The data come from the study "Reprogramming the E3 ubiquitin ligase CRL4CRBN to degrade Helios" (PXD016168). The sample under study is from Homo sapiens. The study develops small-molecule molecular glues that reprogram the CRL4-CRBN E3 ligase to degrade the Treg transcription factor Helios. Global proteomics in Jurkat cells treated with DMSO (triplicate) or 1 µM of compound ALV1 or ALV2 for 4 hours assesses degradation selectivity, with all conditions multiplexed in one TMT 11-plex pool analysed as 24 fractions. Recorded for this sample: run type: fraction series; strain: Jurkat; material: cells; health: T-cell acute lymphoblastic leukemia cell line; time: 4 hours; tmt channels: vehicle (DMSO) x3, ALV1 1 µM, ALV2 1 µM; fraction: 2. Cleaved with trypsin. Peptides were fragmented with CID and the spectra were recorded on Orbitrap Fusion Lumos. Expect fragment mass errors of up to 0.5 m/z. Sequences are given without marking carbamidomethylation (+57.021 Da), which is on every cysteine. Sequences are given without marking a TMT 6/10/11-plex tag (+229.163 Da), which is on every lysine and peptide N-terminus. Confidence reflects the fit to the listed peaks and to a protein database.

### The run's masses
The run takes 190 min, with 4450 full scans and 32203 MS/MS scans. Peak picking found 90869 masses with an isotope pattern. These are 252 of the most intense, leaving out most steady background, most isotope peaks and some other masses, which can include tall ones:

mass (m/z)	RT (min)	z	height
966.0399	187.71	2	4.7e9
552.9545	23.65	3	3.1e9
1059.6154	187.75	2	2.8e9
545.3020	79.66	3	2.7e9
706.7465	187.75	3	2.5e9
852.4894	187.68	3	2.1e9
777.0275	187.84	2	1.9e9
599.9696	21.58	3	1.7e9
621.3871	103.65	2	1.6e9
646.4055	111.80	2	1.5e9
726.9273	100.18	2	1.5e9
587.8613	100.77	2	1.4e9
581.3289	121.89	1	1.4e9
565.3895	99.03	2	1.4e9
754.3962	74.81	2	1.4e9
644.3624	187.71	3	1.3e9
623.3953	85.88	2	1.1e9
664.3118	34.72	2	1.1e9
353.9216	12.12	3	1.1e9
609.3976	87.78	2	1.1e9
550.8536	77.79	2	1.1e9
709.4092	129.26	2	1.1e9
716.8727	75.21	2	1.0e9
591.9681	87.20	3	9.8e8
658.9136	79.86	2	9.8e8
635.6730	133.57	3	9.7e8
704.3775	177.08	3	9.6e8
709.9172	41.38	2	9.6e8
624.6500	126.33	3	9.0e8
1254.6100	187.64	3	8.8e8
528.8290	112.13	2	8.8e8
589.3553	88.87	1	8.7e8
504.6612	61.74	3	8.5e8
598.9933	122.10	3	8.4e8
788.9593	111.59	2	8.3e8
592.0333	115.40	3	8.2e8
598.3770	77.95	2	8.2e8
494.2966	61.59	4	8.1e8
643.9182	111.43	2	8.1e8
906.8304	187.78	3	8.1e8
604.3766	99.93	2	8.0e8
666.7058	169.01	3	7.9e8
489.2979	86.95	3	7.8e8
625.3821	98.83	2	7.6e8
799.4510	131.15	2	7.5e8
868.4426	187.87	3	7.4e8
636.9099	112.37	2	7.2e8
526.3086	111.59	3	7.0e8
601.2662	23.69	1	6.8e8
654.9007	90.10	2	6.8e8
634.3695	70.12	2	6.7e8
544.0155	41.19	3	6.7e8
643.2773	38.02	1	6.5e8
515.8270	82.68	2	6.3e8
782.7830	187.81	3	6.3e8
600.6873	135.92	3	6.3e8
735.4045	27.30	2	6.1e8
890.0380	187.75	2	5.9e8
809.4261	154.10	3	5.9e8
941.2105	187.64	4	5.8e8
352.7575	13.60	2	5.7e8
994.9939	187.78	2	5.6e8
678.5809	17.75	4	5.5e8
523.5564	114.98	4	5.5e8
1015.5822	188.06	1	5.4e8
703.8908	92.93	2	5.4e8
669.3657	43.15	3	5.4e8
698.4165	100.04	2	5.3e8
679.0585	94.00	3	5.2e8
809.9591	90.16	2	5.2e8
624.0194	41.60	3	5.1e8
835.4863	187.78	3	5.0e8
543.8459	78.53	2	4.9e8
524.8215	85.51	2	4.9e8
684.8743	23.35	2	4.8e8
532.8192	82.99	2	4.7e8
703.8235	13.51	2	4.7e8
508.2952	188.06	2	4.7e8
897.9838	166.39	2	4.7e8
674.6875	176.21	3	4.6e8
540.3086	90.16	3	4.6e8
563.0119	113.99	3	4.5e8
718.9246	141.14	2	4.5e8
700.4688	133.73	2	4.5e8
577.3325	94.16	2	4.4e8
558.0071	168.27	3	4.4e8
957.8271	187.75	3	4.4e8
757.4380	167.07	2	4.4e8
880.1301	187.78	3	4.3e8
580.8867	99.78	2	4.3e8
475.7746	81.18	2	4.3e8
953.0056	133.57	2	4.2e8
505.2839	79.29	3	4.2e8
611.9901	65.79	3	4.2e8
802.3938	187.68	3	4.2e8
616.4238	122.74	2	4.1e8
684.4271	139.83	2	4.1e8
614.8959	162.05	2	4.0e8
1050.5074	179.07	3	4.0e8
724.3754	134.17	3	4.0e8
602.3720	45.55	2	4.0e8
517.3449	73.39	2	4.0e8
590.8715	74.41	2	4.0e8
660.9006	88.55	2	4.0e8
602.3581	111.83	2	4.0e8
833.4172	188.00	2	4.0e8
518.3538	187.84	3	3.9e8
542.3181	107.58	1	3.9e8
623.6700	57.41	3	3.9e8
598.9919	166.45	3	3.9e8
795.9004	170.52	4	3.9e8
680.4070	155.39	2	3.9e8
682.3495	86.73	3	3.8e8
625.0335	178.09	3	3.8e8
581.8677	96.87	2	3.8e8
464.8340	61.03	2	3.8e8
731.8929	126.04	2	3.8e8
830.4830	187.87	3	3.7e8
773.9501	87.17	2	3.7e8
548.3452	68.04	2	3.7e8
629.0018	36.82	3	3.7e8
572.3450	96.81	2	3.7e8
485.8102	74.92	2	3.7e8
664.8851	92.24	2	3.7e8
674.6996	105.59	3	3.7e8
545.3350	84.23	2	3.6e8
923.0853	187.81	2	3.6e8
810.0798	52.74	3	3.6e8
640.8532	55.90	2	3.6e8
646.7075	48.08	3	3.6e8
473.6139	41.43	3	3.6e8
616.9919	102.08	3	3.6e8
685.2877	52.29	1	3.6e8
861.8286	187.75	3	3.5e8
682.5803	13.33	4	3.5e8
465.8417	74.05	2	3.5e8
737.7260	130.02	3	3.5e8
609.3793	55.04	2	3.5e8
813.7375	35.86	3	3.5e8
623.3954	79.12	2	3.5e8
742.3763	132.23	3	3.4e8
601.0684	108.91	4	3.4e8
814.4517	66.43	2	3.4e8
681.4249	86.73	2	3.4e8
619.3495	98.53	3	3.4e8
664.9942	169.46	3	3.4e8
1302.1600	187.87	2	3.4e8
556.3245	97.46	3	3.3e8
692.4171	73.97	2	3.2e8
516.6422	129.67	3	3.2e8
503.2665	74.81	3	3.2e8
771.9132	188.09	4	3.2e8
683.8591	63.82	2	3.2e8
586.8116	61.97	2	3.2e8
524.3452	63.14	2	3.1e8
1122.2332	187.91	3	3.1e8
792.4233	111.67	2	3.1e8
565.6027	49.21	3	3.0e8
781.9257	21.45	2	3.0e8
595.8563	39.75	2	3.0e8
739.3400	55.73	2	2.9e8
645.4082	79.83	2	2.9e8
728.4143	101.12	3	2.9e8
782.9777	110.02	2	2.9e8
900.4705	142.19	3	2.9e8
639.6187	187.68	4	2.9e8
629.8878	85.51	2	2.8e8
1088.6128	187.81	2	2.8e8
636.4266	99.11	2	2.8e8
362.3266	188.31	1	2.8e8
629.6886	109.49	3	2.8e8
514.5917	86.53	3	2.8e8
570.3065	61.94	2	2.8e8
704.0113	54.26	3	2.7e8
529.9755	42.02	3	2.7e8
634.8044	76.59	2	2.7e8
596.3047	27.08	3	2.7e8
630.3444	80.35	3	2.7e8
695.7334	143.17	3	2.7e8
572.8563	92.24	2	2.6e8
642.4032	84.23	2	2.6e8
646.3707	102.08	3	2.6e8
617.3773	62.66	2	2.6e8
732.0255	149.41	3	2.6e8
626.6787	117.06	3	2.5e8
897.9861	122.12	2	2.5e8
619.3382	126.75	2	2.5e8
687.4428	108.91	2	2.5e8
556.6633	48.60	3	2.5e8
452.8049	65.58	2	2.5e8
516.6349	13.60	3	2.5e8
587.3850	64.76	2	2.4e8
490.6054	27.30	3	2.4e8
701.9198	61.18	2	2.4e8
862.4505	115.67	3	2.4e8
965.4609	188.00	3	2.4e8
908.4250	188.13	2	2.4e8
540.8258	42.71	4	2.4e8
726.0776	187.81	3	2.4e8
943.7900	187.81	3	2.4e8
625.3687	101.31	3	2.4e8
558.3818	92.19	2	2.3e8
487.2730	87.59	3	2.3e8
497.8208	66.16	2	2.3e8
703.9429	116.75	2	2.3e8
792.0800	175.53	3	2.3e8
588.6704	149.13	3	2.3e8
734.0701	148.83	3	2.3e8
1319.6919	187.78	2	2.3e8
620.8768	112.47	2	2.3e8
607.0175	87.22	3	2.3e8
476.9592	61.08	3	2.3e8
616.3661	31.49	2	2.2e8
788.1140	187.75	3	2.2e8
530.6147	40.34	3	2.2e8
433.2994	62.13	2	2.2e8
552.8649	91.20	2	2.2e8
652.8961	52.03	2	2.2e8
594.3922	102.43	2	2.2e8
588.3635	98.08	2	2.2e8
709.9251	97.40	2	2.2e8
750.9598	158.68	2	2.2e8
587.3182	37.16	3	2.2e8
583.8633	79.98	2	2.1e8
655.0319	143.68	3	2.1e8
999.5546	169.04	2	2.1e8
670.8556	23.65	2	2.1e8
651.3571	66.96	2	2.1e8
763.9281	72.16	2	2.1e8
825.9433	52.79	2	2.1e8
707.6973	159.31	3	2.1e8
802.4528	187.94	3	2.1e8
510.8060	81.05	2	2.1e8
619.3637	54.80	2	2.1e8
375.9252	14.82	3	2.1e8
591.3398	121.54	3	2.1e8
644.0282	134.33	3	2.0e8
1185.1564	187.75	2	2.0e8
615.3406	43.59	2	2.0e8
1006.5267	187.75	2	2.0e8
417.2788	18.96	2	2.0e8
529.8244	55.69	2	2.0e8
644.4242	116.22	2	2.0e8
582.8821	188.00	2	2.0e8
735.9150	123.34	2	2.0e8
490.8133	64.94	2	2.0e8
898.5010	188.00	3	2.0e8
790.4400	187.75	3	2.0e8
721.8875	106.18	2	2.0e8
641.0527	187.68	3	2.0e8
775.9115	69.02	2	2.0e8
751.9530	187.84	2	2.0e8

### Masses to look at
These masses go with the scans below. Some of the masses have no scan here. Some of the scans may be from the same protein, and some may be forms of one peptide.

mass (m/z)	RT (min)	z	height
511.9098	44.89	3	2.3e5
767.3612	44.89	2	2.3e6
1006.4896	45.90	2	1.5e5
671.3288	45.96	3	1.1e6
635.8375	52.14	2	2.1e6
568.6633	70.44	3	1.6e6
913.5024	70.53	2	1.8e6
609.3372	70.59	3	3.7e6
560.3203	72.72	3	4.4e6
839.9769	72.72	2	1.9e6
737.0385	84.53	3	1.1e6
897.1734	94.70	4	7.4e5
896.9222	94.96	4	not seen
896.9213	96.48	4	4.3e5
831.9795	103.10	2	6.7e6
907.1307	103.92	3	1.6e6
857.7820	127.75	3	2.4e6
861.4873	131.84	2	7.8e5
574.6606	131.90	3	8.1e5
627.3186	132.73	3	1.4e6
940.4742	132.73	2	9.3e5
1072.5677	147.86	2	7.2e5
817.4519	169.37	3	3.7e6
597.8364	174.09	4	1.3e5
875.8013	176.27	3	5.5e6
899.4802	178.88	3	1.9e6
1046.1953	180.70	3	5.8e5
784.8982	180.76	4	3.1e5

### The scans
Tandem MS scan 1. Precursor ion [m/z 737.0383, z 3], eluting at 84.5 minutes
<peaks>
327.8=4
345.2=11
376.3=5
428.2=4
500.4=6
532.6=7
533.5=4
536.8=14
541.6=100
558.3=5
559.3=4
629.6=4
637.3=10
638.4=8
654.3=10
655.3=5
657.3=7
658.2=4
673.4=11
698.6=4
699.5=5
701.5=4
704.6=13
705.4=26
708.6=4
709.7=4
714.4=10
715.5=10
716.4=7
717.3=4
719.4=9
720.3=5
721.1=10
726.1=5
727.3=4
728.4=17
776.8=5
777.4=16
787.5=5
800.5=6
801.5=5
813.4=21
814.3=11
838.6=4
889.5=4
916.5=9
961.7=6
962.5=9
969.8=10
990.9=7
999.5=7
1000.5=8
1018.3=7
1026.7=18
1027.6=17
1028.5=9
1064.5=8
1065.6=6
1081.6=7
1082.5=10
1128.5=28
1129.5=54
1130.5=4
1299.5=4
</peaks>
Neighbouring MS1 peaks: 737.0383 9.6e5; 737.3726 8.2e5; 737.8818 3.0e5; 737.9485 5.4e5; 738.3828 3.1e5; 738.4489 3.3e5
Candidate sequences:
* GPGSEGVWEPGSWPERPR (99%)
Assignments: y3 (428.2), y5 (654.3), y5++ (327.8), y9 (1081.6), y9++ (541.6), y13++ (776.8), b5 (657.3), b6 (714.4), b7 (813.4), b8 (999.5), b9 (1128.5), b16++ (969.8), b17++ (1018.3), y5-NH3 (637.3), y9-NH3 (1064.5), y5 M+1 (655.3), b7 M+1 (814.3), y9-NH3 M+1 (1065.6)

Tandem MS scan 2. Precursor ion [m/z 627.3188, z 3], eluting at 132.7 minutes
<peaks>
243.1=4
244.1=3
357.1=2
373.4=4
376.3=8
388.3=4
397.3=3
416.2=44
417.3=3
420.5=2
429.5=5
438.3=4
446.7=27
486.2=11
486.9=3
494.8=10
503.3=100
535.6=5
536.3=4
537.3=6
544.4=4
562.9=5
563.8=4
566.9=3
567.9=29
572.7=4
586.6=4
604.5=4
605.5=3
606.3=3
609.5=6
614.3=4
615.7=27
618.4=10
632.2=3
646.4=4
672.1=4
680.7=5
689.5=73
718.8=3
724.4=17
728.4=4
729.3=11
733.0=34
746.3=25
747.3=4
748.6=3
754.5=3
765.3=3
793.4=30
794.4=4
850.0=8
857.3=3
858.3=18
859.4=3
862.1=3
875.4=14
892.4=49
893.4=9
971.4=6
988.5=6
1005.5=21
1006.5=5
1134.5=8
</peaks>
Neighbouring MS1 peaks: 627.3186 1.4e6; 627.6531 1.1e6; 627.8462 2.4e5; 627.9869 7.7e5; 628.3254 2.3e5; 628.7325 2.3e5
Candidate sequences:
* EWTFVIENESPSGR (99%)
Assignments: y4 (416.2), y5 (503.3), y6 (632.2), y7 (746.3), y8 (875.4), y8++ (438.3), y9 (988.5), y9++ (494.8), y10++ (544.4), b3 (646.4), b4 (793.4), b5 (892.4), b5++ (446.7), b6 (1005.5), b7 (1134.5), b7++ (567.9), b9++ (689.5), b10++ (733.0), y6-H2O (614.3), y7-H2O (728.4), y7-NH3 (729.3), y8-H2O (857.3), y8-NH3 (858.3), y9-NH3 (971.4), b8-H2O++ (615.7), y4 M+1 (417.3), y7 M+1 (747.3), b4 M+1 (794.4), y8-NH3 M+1 (859.4), b5 M+1 (893.4), b6 M+1 (1006.5)

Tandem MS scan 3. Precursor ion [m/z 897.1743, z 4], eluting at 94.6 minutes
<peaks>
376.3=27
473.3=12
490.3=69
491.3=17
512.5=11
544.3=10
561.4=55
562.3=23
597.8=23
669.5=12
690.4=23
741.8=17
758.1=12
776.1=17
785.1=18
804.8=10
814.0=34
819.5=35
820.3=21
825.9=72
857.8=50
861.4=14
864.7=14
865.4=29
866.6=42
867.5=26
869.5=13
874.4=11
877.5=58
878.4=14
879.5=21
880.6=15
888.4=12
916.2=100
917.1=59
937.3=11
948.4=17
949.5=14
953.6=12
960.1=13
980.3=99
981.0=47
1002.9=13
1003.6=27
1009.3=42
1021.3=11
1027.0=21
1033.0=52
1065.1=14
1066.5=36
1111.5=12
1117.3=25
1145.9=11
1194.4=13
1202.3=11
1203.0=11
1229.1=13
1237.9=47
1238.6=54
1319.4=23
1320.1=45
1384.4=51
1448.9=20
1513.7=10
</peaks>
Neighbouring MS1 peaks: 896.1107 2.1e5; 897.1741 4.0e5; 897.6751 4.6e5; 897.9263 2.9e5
Candidate sequences:
* YCGHLYGLGSGSSYVQN[Deamidated]GTGNAYEEEANK via the M+1 peak (70%)
* YCGHLYGLGSGSSYVQNGTGN[Deamidated]AYEEEANK via the M+1 peak (15%)
* none of these (15%)
Assignments under the best match: y1 (376.3), y2 (490.3), y3 (561.4), y4 (690.4), y5 (819.5), y6 (948.4), y7 (1111.5), y13++ (814.0), y16++ (1009.3), y28+++ (1065.1), b6++ (512.5), b10++ (669.5), b13++ (785.1), b14++ (866.6), b15++ (916.2), b16++ (980.3), b18++ (1066.5), b21++ (1202.3), b22++ (1237.9), b23++ (1319.4), y2-NH3 (473.3), y3-NH3 (544.3), y2 M+1 (491.3), y3 M+1 (562.3), y5 M+1 (820.3)

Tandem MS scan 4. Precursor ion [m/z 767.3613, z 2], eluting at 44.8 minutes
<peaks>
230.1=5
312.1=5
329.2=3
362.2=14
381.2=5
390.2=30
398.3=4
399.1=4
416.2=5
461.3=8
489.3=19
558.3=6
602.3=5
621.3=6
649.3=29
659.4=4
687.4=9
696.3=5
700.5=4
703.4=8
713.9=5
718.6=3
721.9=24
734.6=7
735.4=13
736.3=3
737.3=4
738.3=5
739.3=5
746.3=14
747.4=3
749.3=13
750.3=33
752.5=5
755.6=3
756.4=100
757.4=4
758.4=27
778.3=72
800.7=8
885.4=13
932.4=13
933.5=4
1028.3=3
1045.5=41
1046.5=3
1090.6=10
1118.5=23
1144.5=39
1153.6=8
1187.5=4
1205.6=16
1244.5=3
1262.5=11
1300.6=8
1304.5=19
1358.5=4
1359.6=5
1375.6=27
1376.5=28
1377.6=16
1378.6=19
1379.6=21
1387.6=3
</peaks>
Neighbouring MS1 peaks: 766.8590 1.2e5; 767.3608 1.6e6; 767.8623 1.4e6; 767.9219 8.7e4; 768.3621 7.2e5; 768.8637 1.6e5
Candidate sequences:
* CVCEPGWSGPR (99%)
Assignments: y3 (329.2), y4 (416.2), y5 (602.3), y6 (659.4), y7 (756.4), y8 (885.4), y9 (1045.5), y10 (1144.5), b1 (390.2), b2 (489.3), b3 (649.3), b4 (778.3), b6 (932.4), b7 (1118.5), b8 (1205.6), b9 (1262.5), b10 (1359.6), y3-NH3 (312.1), y4-H2O (398.3), y4-NH3 (399.1), y7-H2O (738.3), y9-NH3 (1028.3), b8-H2O (1187.5), b9-H2O (1244.5), a1 (362.2), a2 (461.3), a3 (621.3), a4 (750.3), precursor-H2O++ (758.4), y7 M+1 (757.4), b6 M+1 (933.5), y9 M+1 (1046.5)

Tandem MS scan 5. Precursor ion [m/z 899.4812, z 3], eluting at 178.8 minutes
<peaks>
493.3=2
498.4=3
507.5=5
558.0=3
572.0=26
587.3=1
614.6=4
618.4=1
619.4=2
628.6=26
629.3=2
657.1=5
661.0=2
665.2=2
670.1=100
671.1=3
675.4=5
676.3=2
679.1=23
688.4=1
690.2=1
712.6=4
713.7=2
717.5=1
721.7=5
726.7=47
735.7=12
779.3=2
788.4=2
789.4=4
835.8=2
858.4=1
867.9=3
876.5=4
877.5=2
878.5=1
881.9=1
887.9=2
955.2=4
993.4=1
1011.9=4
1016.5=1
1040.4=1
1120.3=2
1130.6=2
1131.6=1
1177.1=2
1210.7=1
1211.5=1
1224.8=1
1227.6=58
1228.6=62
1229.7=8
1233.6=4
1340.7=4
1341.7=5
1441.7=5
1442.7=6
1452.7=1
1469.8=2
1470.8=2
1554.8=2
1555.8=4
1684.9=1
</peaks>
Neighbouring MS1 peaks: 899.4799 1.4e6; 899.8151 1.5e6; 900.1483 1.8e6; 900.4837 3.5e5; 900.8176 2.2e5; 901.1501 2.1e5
Candidate sequences:
* ASAQTTSHELTIPNDLIGCIIGR (99%)
Assignments: y6 (675.4), y7 (788.4), y11 (1227.6), y11++ (614.6), y12 (1340.7), y13 (1441.7), y13++ (721.7), y14 (1554.8), b4 (587.3), b5 (688.4), b6 (789.4), b7 (876.5), b8++ (507.5), b9++ (572.0), b10++ (628.6), b11++ (679.1), b12 (1469.8), b12++ (735.7), b16++ (955.2), b21++ (1233.6), b12-H2O++ (726.7), y6 M+1 (676.3), b7 M+1 (877.5), b12 M+1 (1470.8)

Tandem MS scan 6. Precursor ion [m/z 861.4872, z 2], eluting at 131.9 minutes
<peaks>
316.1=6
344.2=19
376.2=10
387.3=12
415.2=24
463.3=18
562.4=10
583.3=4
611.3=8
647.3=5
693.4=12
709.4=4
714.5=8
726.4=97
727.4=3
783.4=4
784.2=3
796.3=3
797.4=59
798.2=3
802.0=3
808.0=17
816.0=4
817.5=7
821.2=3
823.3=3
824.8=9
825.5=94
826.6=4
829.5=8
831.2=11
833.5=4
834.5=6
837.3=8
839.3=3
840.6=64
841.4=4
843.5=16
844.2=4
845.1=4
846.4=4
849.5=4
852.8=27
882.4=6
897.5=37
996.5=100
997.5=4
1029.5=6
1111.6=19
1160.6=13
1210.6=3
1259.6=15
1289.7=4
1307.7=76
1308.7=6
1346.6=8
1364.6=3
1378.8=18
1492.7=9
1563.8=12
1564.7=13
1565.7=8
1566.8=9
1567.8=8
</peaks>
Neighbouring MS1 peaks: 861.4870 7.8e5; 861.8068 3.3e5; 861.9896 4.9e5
Candidate sequences:
* NAPVDVGFMVSK (99%)
Assignments: y1 (376.2), y2 (463.3), y3 (562.4), y4 (693.4), y5 (840.6), y6 (897.5), y7 (996.5), y8 (1111.6), y9 (1210.6), y10 (1307.7), y11 (1378.8), b1 (344.2), b2 (415.2), b4 (611.3), b5 (726.4), b6 (825.5), b7 (882.4), b8 (1029.5), b9 (1160.6), b10 (1259.6), b11 (1346.6), y10-H2O (1289.7), b5-NH3 (709.4), a1 (316.1), a2 (387.3), a4 (583.3), a6 (797.4), b5 M+1 (727.4), b6 M+1 (826.6), y5 M+1 (841.4), y7 M+1 (997.5), y10 M+1 (1308.7)

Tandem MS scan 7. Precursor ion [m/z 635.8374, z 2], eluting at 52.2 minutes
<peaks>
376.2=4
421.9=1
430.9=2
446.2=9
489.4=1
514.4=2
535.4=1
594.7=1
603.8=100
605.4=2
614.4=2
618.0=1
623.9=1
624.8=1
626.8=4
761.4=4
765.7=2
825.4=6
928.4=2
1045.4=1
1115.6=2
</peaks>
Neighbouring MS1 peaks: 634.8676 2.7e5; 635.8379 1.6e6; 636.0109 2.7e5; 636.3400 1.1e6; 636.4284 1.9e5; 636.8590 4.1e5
Candidate sequences:
* LGYM[Oxidation]DLASR (90%)
Assignments: y4 (446.2), b5 (825.4), precursor-H2O++ (626.8)

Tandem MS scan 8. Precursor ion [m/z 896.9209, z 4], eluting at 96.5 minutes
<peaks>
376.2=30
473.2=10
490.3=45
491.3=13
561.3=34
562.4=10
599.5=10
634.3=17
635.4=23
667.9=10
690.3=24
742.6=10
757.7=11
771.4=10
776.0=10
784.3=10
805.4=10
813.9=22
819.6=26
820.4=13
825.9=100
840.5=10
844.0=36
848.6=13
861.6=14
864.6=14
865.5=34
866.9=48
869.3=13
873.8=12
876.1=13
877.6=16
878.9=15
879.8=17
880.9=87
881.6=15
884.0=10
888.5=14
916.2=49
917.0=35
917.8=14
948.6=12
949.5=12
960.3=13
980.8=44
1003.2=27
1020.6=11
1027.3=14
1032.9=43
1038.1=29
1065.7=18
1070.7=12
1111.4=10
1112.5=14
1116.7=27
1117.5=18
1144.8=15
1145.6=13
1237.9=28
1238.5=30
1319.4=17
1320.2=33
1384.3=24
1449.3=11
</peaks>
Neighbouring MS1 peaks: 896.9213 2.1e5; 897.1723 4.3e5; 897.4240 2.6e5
Candidate sequences: not identified

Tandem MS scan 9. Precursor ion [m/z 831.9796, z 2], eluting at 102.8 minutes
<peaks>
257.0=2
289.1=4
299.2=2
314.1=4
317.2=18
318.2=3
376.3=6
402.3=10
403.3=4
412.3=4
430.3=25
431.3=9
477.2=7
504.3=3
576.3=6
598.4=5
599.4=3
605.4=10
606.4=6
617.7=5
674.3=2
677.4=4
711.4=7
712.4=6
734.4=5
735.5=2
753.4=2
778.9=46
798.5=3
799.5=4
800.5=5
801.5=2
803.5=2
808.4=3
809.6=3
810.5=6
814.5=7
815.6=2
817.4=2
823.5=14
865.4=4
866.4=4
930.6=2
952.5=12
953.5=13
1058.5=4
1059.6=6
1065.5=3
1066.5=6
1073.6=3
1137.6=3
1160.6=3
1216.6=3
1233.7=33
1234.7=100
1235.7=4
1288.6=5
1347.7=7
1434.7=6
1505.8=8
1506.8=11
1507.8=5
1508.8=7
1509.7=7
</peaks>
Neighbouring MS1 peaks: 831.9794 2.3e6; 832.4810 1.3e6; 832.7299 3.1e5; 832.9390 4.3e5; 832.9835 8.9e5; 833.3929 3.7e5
Candidate sequences:
* SIPALSMETQK (99%)
Assignments: y1 (376.3), y2 (504.3), y3 (605.4), y4 (734.4), y5 (865.4), y6 (952.5), y7 (1065.5), y9 (1233.7), b1 (317.2), b2 (430.3), b4 (598.4), b5 (711.4), b6 (798.5), b8 (1058.5), y9-NH3 (1216.6), b2-H2O (412.3), a1 (289.1), a2 (402.3), b2 M+1 (431.3), y4 M+1 (735.5)

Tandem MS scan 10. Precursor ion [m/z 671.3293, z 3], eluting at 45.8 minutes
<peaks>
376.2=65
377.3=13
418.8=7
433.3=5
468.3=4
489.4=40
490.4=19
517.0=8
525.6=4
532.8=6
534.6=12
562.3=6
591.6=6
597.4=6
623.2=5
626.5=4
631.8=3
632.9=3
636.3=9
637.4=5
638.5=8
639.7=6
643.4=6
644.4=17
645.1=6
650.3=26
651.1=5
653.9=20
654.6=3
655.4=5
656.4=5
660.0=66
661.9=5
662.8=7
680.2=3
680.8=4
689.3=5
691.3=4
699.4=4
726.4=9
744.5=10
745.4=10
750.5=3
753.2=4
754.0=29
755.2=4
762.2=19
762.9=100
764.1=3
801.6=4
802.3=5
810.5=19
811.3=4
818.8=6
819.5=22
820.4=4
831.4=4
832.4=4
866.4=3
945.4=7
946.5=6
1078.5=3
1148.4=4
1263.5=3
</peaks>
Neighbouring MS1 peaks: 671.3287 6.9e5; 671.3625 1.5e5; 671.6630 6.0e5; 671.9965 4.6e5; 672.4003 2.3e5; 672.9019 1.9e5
Candidate sequences:
* YSYTSNSDDNM[Oxidation]LK (99%)
Assignments: y1 (376.2), y2 (489.4), y3 (636.3), y4 (750.5), y7++ (534.6), y12++ (810.5), b3 (643.4), b4 (744.5), b5 (831.4), b6 (945.4), b7++ (517.0), b9++ (631.8), b11++ (762.2), b4-H2O (726.4), y1 M+1 (377.3), y3 M+1 (637.4)

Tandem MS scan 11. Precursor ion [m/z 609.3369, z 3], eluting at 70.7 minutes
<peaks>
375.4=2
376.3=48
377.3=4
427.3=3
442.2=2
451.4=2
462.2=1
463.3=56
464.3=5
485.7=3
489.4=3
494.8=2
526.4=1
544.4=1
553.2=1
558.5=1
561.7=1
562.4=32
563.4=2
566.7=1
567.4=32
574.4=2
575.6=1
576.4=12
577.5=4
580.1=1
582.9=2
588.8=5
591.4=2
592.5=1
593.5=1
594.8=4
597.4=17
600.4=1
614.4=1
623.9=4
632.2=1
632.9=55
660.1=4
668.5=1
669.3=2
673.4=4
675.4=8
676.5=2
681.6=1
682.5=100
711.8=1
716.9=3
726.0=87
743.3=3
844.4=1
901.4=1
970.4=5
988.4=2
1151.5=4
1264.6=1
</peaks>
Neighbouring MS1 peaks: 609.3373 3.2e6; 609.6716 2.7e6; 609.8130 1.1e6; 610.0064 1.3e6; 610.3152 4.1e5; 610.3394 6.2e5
Candidate sequences:
* GTPEETGSYLVSK (99%)
Assignments: y1 (376.3), y2 (463.3), y3 (562.4), y4 (675.4), b5 (743.3), b7 (901.4), b8 (988.4), b9 (1151.5), b9++ (576.4), b10 (1264.6), b10++ (632.9), b11++ (682.5), b12++ (726.0), b8-H2O (970.4), b8-H2O++ (485.7), b9-H2O++ (567.4), b10-H2O++ (623.9), b11-H2O++ (673.4), b12-H2O++ (716.9), y1 M+1 (377.3), y2 M+1 (464.3), y3 M+1 (563.4), y4 M+1 (676.5)

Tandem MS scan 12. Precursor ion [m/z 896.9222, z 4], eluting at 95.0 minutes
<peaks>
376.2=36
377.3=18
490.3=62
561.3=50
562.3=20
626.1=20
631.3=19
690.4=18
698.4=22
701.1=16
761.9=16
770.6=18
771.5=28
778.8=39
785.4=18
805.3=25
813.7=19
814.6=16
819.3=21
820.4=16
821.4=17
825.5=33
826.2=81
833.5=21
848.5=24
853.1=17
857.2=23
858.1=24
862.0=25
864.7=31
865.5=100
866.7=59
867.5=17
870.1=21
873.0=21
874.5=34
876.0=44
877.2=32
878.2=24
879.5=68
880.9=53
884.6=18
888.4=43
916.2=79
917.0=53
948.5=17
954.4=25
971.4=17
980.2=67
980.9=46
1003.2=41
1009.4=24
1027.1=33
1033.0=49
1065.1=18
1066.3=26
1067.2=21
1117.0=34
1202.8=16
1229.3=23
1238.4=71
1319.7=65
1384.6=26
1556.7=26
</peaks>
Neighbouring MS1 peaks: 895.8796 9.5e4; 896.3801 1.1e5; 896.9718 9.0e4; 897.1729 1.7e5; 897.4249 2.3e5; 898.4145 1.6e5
Candidate sequences:
* YCGHLYGLGSGSSYVQN[Deamidated]GTGNAYEEEANK (60%)
* YCGHLYGLGSGSSYVQNGTGN[Deamidated]AYEEEANK (10%)
* none of these (30%)
Assignments under the best match: y1 (376.2), y2 (490.3), y3 (561.3), y4 (690.4), y5 (819.3), y6 (948.5), y16++ (1009.4), y28+++ (1065.1), b9++ (626.1), b15++ (916.2), b16++ (980.2), b18++ (1066.3), b19++ (1117.0), y3 M+1 (562.3)

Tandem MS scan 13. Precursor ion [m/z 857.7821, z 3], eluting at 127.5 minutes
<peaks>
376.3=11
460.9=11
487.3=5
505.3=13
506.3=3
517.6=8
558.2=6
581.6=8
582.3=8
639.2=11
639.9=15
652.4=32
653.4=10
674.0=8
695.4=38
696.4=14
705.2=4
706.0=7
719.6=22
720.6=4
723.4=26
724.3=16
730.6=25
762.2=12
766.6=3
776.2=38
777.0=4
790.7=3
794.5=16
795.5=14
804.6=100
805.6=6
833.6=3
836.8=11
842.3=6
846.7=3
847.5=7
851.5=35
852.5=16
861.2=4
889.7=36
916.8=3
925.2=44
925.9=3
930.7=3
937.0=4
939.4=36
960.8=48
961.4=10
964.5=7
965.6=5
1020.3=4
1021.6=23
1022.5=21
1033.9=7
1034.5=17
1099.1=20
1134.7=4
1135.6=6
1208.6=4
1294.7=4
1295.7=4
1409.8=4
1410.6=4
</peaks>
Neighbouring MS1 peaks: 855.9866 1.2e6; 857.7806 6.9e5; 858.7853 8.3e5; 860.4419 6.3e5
Candidate sequences:
* QEAHPQLEDCLGIGAAFEK (99%)
Assignments: y1 (376.3), y2 (505.3), y3 (652.4), y4 (723.4), y5 (794.5), y6 (851.5), y7 (964.5), y8 (1021.6), y9 (1134.7), y10 (1294.7), y11 (1409.8), y15++ (939.4), b3 (558.2), b4 (695.4), b6++ (460.9), b10++ (719.6), b11++ (776.2), b12++ (804.6), b14++ (889.7), b15++ (925.2), b16++ (960.8), y2 M+1 (506.3), y3 M+1 (653.4), b4 M+1 (696.4), y4 M+1 (724.3), y6 M+1 (852.5), y7 M+1 (965.6), y10 M+1 (1295.7), y11 M+1 (1410.6)

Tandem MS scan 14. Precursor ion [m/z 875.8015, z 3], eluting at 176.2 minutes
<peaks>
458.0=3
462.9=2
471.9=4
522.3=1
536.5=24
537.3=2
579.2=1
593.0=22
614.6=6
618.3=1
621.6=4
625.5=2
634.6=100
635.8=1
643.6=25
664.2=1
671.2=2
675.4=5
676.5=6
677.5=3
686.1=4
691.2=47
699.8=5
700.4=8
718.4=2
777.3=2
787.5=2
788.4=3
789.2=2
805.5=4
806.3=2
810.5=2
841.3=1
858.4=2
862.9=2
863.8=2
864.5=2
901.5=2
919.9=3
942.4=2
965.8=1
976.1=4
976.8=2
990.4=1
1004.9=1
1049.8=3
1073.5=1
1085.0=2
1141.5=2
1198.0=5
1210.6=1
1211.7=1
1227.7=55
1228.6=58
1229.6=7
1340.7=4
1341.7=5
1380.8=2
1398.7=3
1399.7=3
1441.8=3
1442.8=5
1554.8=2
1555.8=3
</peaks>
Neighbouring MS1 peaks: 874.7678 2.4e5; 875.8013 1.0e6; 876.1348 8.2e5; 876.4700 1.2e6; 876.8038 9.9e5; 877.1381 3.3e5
Against scan 5, this peptide measures about 71.04 Da lighter. Shared peaks include that scan's y6, y11, y11++, y12, y13 and y14. Shifted by that mass, divided by the ion's charge: scan 5's b8++ to 471.9 (b7++ here), b9++ to 536.5 (b8++ here), b10++ to 593.0 (b9++ here), b11++ to 643.6 (b10++ here), b12 to 1398.7 (b11 here).
Candidate sequences:
* SAQTTSHELTIPNDLIGCIIGR (99%)
Assignments: y6 (675.4), y8 (901.5), y11 (1227.7), y11++ (614.6), y12 (1340.7), y13 (1441.8), y14 (1554.8), b7 (942.4), b7++ (471.9), b8++ (536.5), b9++ (593.0), b10++ (643.6), b11 (1398.7), b11++ (699.8), b16++ (976.1), b18++ (1085.0), b11-H2O++ (691.2), b11 M+1 (1399.7)

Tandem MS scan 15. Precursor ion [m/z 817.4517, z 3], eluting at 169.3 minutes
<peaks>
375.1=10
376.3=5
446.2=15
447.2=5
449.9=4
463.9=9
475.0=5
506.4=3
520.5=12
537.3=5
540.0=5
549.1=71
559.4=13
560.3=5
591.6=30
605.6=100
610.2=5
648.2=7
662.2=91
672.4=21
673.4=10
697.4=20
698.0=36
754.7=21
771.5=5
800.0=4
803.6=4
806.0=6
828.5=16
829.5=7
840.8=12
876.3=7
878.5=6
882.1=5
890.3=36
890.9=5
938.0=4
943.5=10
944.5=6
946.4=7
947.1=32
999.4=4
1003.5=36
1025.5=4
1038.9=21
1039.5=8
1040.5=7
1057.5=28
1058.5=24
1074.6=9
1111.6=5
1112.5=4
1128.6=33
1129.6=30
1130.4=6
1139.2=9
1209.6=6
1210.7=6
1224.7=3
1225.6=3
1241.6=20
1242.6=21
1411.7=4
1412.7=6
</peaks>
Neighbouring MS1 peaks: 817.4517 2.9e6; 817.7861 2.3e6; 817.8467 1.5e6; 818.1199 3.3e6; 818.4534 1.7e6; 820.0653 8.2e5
Candidate sequences:
* IGHAGTCLGILANDGVLLAAER (99%)
Assignments: y3 (375.1), y4 (446.2), y5 (559.4), y6 (672.4), y7 (771.5), y8 (828.5), y9 (943.5), y10 (1057.5), y11 (1128.6), y12 (1241.6), y14 (1411.7), b3 (537.3), b7++ (463.9), b8++ (520.5), b9++ (549.1), b10 (1209.6), b10++ (605.6), b11++ (662.2), b13++ (754.7), b15++ (840.8), b16++ (890.3), b17++ (946.4), b18++ (1003.5), b19++ (1038.9), b20++ (1074.6), y11-NH3 (1111.6), b12++ or y14-H2O++ (697.4), y4 M+1 (447.2), y5 M+1 (560.3), y6 M+1 (673.4), y8 M+1 (829.5), y9 M+1 (944.5), y10 M+1 (1058.5), y11-NH3 M+1 (1112.5)

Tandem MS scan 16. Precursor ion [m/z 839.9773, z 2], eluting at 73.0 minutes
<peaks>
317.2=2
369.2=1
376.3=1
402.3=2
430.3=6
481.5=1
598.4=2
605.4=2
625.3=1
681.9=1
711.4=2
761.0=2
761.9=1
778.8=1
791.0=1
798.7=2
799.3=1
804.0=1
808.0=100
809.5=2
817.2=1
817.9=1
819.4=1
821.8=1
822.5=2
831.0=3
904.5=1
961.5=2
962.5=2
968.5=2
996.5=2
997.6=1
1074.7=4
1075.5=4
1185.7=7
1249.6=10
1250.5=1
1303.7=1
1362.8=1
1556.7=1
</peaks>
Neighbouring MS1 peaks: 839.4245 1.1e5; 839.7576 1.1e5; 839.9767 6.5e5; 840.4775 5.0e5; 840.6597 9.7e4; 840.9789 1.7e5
Compared with scan 9, the neutral mass is about 16.00 Da heavier. Shared peaks include scan 9's b2, b5, y1 and y3. Shifted by that mass: scan 9's b8 to 1074.7, y9 to 1249.6.
Candidate sequences:
* SIPALSM[Oxidation]ETQK (99%)
Assignments: y1 (376.3), y3 (605.4), y9 (1249.6), b2 (430.3), b5 (711.4), b8 (1074.7), b10 (1303.7), precursor-H2O++ (831.0), y9 M+1 (1250.5)

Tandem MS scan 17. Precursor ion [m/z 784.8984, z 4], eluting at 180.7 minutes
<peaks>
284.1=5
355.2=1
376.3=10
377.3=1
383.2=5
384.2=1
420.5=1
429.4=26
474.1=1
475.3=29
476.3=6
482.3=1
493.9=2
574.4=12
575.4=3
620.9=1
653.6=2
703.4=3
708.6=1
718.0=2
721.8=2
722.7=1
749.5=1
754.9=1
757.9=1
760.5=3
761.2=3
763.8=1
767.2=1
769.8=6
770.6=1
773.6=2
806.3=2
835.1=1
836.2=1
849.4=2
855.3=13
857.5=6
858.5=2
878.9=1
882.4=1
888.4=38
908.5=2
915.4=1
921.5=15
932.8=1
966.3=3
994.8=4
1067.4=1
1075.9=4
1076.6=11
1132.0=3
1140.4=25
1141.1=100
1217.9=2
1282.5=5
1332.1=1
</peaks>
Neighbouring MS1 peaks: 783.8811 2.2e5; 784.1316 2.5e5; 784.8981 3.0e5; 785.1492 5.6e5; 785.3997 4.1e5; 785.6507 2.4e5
Candidate sequences:
* VPFDVEQNFHPEFDGYEPGEVVK (99%)
Assignments: y1 (376.3), y2 (475.3), y3 (574.4), y4 (703.4), y5 (760.5), y6 (857.5), y6++ (429.4), b14++ (966.3), b15++ (994.8), b16++ (1075.9), b17++ (1140.4), a6 or b21+++ (888.4), y1 M+1 (377.3), y2 M+1 (476.3), y6 M+1 (858.5)

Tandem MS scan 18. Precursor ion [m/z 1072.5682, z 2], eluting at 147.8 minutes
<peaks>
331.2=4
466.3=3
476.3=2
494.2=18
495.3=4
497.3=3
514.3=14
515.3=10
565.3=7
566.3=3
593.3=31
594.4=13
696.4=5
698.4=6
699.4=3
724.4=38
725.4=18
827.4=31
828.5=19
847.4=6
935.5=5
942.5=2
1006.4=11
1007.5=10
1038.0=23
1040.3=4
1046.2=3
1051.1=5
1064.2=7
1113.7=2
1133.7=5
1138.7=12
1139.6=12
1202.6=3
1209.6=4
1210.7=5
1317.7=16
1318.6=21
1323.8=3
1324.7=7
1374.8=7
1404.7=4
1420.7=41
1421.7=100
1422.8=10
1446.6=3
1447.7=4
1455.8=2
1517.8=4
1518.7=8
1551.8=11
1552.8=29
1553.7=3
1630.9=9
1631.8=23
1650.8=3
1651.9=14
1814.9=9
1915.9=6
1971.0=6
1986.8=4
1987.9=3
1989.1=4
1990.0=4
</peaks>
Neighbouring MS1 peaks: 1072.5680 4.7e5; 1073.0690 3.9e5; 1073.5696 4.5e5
Candidate sequences:
* TYVMPNAPVDEAIPLER (99%)
Assignments: y4 (514.3), y6 (698.4), y7 (827.4), y8 (942.5), y10 (1138.7), y11 (1209.6), y12 (1323.8), y13 (1420.7), y14 (1551.8), y15 (1650.8), b1 (331.2), b2 (494.2), b3 (593.3), b4 (724.4), b6 (935.5), b7 (1006.4), b9 (1202.6), b10 (1317.7), b11 (1446.6), b12 (1517.8), b13 (1630.9), y4-NH3 (497.3), b2-H2O (476.3), a2 (466.3), a3 (565.3), a4 (696.4), b2 M+1 (495.3), b3 M+1 (594.4), y6 M+1 (699.4), b4 M+1 (725.4), y7 M+1 (828.5)

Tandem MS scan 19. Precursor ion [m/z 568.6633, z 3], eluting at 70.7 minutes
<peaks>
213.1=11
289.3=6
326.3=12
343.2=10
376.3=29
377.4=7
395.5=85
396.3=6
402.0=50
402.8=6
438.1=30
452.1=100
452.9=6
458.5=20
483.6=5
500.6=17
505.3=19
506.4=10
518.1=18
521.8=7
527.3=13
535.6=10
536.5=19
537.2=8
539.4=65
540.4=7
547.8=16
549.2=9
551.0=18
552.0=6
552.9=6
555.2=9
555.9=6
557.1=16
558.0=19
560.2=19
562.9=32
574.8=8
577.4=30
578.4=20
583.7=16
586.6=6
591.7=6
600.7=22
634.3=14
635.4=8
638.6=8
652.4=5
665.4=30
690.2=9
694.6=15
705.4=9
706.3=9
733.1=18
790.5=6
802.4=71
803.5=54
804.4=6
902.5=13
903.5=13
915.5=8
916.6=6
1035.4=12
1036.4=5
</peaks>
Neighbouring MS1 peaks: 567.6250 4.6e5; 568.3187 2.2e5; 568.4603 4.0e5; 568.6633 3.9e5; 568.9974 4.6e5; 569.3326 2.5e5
Candidate sequences:
* LPHPDLPAEEK (99%)
Assignments: y1 (376.3), y2 (505.3), y3 (634.3), y4 (705.4), y5 (802.4), y5++ (402.0), y6 (915.5), y6++ (458.5), b1 (343.2), b3 (577.4), b3++ (289.3), b5++ (395.5), b6 (902.5), b6++ (452.1), b7++ (500.6), b9++ (600.7), a3 (549.2), precursor-H2O+++ (562.9), y1 M+1 (377.4), y6 M+1 (916.6)

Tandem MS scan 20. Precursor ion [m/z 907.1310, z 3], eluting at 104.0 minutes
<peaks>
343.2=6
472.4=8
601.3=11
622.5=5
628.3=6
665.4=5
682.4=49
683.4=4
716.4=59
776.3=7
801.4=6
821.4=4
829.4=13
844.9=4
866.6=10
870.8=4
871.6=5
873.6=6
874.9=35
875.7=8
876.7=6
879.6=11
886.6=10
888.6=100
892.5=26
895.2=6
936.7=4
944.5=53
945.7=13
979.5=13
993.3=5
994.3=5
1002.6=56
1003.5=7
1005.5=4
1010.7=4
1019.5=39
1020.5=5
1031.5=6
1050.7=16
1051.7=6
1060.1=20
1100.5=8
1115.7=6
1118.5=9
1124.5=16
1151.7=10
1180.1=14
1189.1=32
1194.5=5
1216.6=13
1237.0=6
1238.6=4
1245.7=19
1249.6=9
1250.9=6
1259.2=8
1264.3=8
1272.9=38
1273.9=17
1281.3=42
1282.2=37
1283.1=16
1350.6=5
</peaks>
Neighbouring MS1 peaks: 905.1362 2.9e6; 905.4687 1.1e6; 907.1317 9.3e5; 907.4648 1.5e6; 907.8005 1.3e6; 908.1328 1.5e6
Candidate sequences:
* LEEDIS[Formyl]SSMTNSTAASRPPVTLR (85%)
* none of these (15%)
Assignments: y6 (682.4), y12++ (628.3), y16++ (844.9), y17++ (888.6), y19++ (1002.6), y20++ (1060.1), y21++ (1124.5), y22++ (1189.1), b1 (343.2), b2 (472.4), b3 (601.3), b4 (716.4), b5 (829.4), b6 (944.5), b7 (1031.5), b8 (1118.5), b9 (1249.6), b10 (1350.6), b12++ (776.3), b17++ (1019.5), b21++ (1216.6), b22++ (1272.9), y6-NH3 (665.4), y7-NH3 (821.4), y9-NH3 (979.5), y10-NH3 (1050.7), y17-H2O++ (879.6), y21-H2O++ (1115.7), y22-H2O++ (1180.1), b8-H2O (1100.5), b22-H2O++ (1264.3), y6 M+1 (683.4), y10-NH3 M+1 (1051.7)

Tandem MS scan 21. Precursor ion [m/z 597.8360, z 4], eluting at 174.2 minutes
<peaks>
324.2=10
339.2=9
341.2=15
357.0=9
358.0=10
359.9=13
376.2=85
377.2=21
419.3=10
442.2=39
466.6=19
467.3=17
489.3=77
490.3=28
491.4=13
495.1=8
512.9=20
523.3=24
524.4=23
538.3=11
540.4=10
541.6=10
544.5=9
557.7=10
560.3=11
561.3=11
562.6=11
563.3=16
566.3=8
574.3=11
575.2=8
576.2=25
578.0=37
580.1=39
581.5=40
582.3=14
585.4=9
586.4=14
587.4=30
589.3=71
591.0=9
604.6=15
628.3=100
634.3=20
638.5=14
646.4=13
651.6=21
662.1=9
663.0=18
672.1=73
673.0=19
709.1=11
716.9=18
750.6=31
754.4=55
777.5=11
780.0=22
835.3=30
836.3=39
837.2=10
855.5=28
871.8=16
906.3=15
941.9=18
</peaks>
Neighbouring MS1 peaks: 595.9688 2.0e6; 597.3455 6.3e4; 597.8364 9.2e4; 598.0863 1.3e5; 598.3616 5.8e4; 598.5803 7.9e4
Candidate sequences:
* IM[Oxidation]ETDPLQQGQALASALK (99%)
Assignments: y1 (376.2), y2 (489.3), y3 (560.3), y9++ (544.5), y11++ (672.1), y13++ (777.5), b5 (835.3), b9++ (651.6), b13++ (836.3), b14++ (871.8), y1 M+1 (377.2)

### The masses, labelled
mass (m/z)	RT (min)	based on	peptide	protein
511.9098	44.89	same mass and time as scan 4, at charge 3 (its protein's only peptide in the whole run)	CVCEPGWSGPR	NOTCH3 (rests on one peptide)
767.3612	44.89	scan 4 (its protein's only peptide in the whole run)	CVCEPGWSGPR	NOTCH3 (rests on one peptide)
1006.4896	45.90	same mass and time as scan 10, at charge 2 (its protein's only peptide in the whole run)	YSYTSNSDDNM[Oxidation]LK	KCTD10 (rests on one peptide)
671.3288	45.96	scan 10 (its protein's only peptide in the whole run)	YSYTSNSDDNM[Oxidation]LK	KCTD10 (rests on one peptide)
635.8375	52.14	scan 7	LGYM[Oxidation]DLASR	LNPEP
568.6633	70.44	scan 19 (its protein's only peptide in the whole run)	LPHPDLPAEEK	USP39 (rests on one peptide)
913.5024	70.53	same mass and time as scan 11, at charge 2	GTPEETGSYLVSK	MALT1
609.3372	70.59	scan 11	GTPEETGSYLVSK	MALT1
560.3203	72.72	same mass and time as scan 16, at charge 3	SIPALSM[Oxidation]ETQK	CHAMP1
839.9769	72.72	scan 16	SIPALSM[Oxidation]ETQK	CHAMP1
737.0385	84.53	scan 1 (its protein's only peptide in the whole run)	GPGSEGVWEPGSWPERPR	ZNF71 (rests on one peptide)
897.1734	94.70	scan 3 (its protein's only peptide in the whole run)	YCGHLYGLGSGSSYVQN[Deamidated]GTGNAYEEEANK via the M+1 peak (uncertain)	CNOT7 (rests on one peptide)
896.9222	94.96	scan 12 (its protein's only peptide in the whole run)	YCGHLYGLGSGSSYVQN[Deamidated]GTGNAYEEEANK (uncertain)	CNOT7, if the peptide is right (rests on one peptide)
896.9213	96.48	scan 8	no label	-
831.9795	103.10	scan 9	SIPALSMETQK	CHAMP1
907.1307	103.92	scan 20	LEEDIS[Formyl]SSMTNSTAASRPPVTLR	PCBP2
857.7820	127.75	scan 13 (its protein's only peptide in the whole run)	QEAHPQLEDCLGIGAAFEK	ITPRIPL1 (rests on one peptide)
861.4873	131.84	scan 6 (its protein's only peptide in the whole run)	NAPVDVGFMVSK	ICE1 (rests on one peptide)
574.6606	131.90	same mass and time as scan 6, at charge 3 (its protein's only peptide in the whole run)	NAPVDVGFMVSK	ICE1 (rests on one peptide)
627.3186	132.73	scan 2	EWTFVIENESPSGR	EHBP1
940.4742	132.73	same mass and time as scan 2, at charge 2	EWTFVIENESPSGR	EHBP1
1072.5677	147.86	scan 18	TYVMPNAPVDEAIPLER	ENDOG
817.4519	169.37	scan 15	IGHAGTCLGILANDGVLLAAER	PSMA4
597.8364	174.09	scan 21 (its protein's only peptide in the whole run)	IM[Oxidation]ETDPLQQGQALASALK	GNL3L (rests on one peptide)
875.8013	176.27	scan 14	SAQTTSHELTIPNDLIGCIIGR	PCBP2
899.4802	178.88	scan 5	ASAQTTSHELTIPNDLIGCIIGR	PCBP2
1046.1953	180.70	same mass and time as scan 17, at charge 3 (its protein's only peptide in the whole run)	VPFDVEQNFHPEFDGYEPGEVVK	PGGHG (rests on one peptide)
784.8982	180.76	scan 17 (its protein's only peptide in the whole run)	VPFDVEQNFHPEFDGYEPGEVVK	PGGHG (rests on one peptide)

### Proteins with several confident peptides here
- Scans 5, 14 and 20: 3 peptides of Poly(rC)-binding protein 2 (PCBP2, Q15366). These scans cover residues 79-101 and 283-305 of its 365 residues.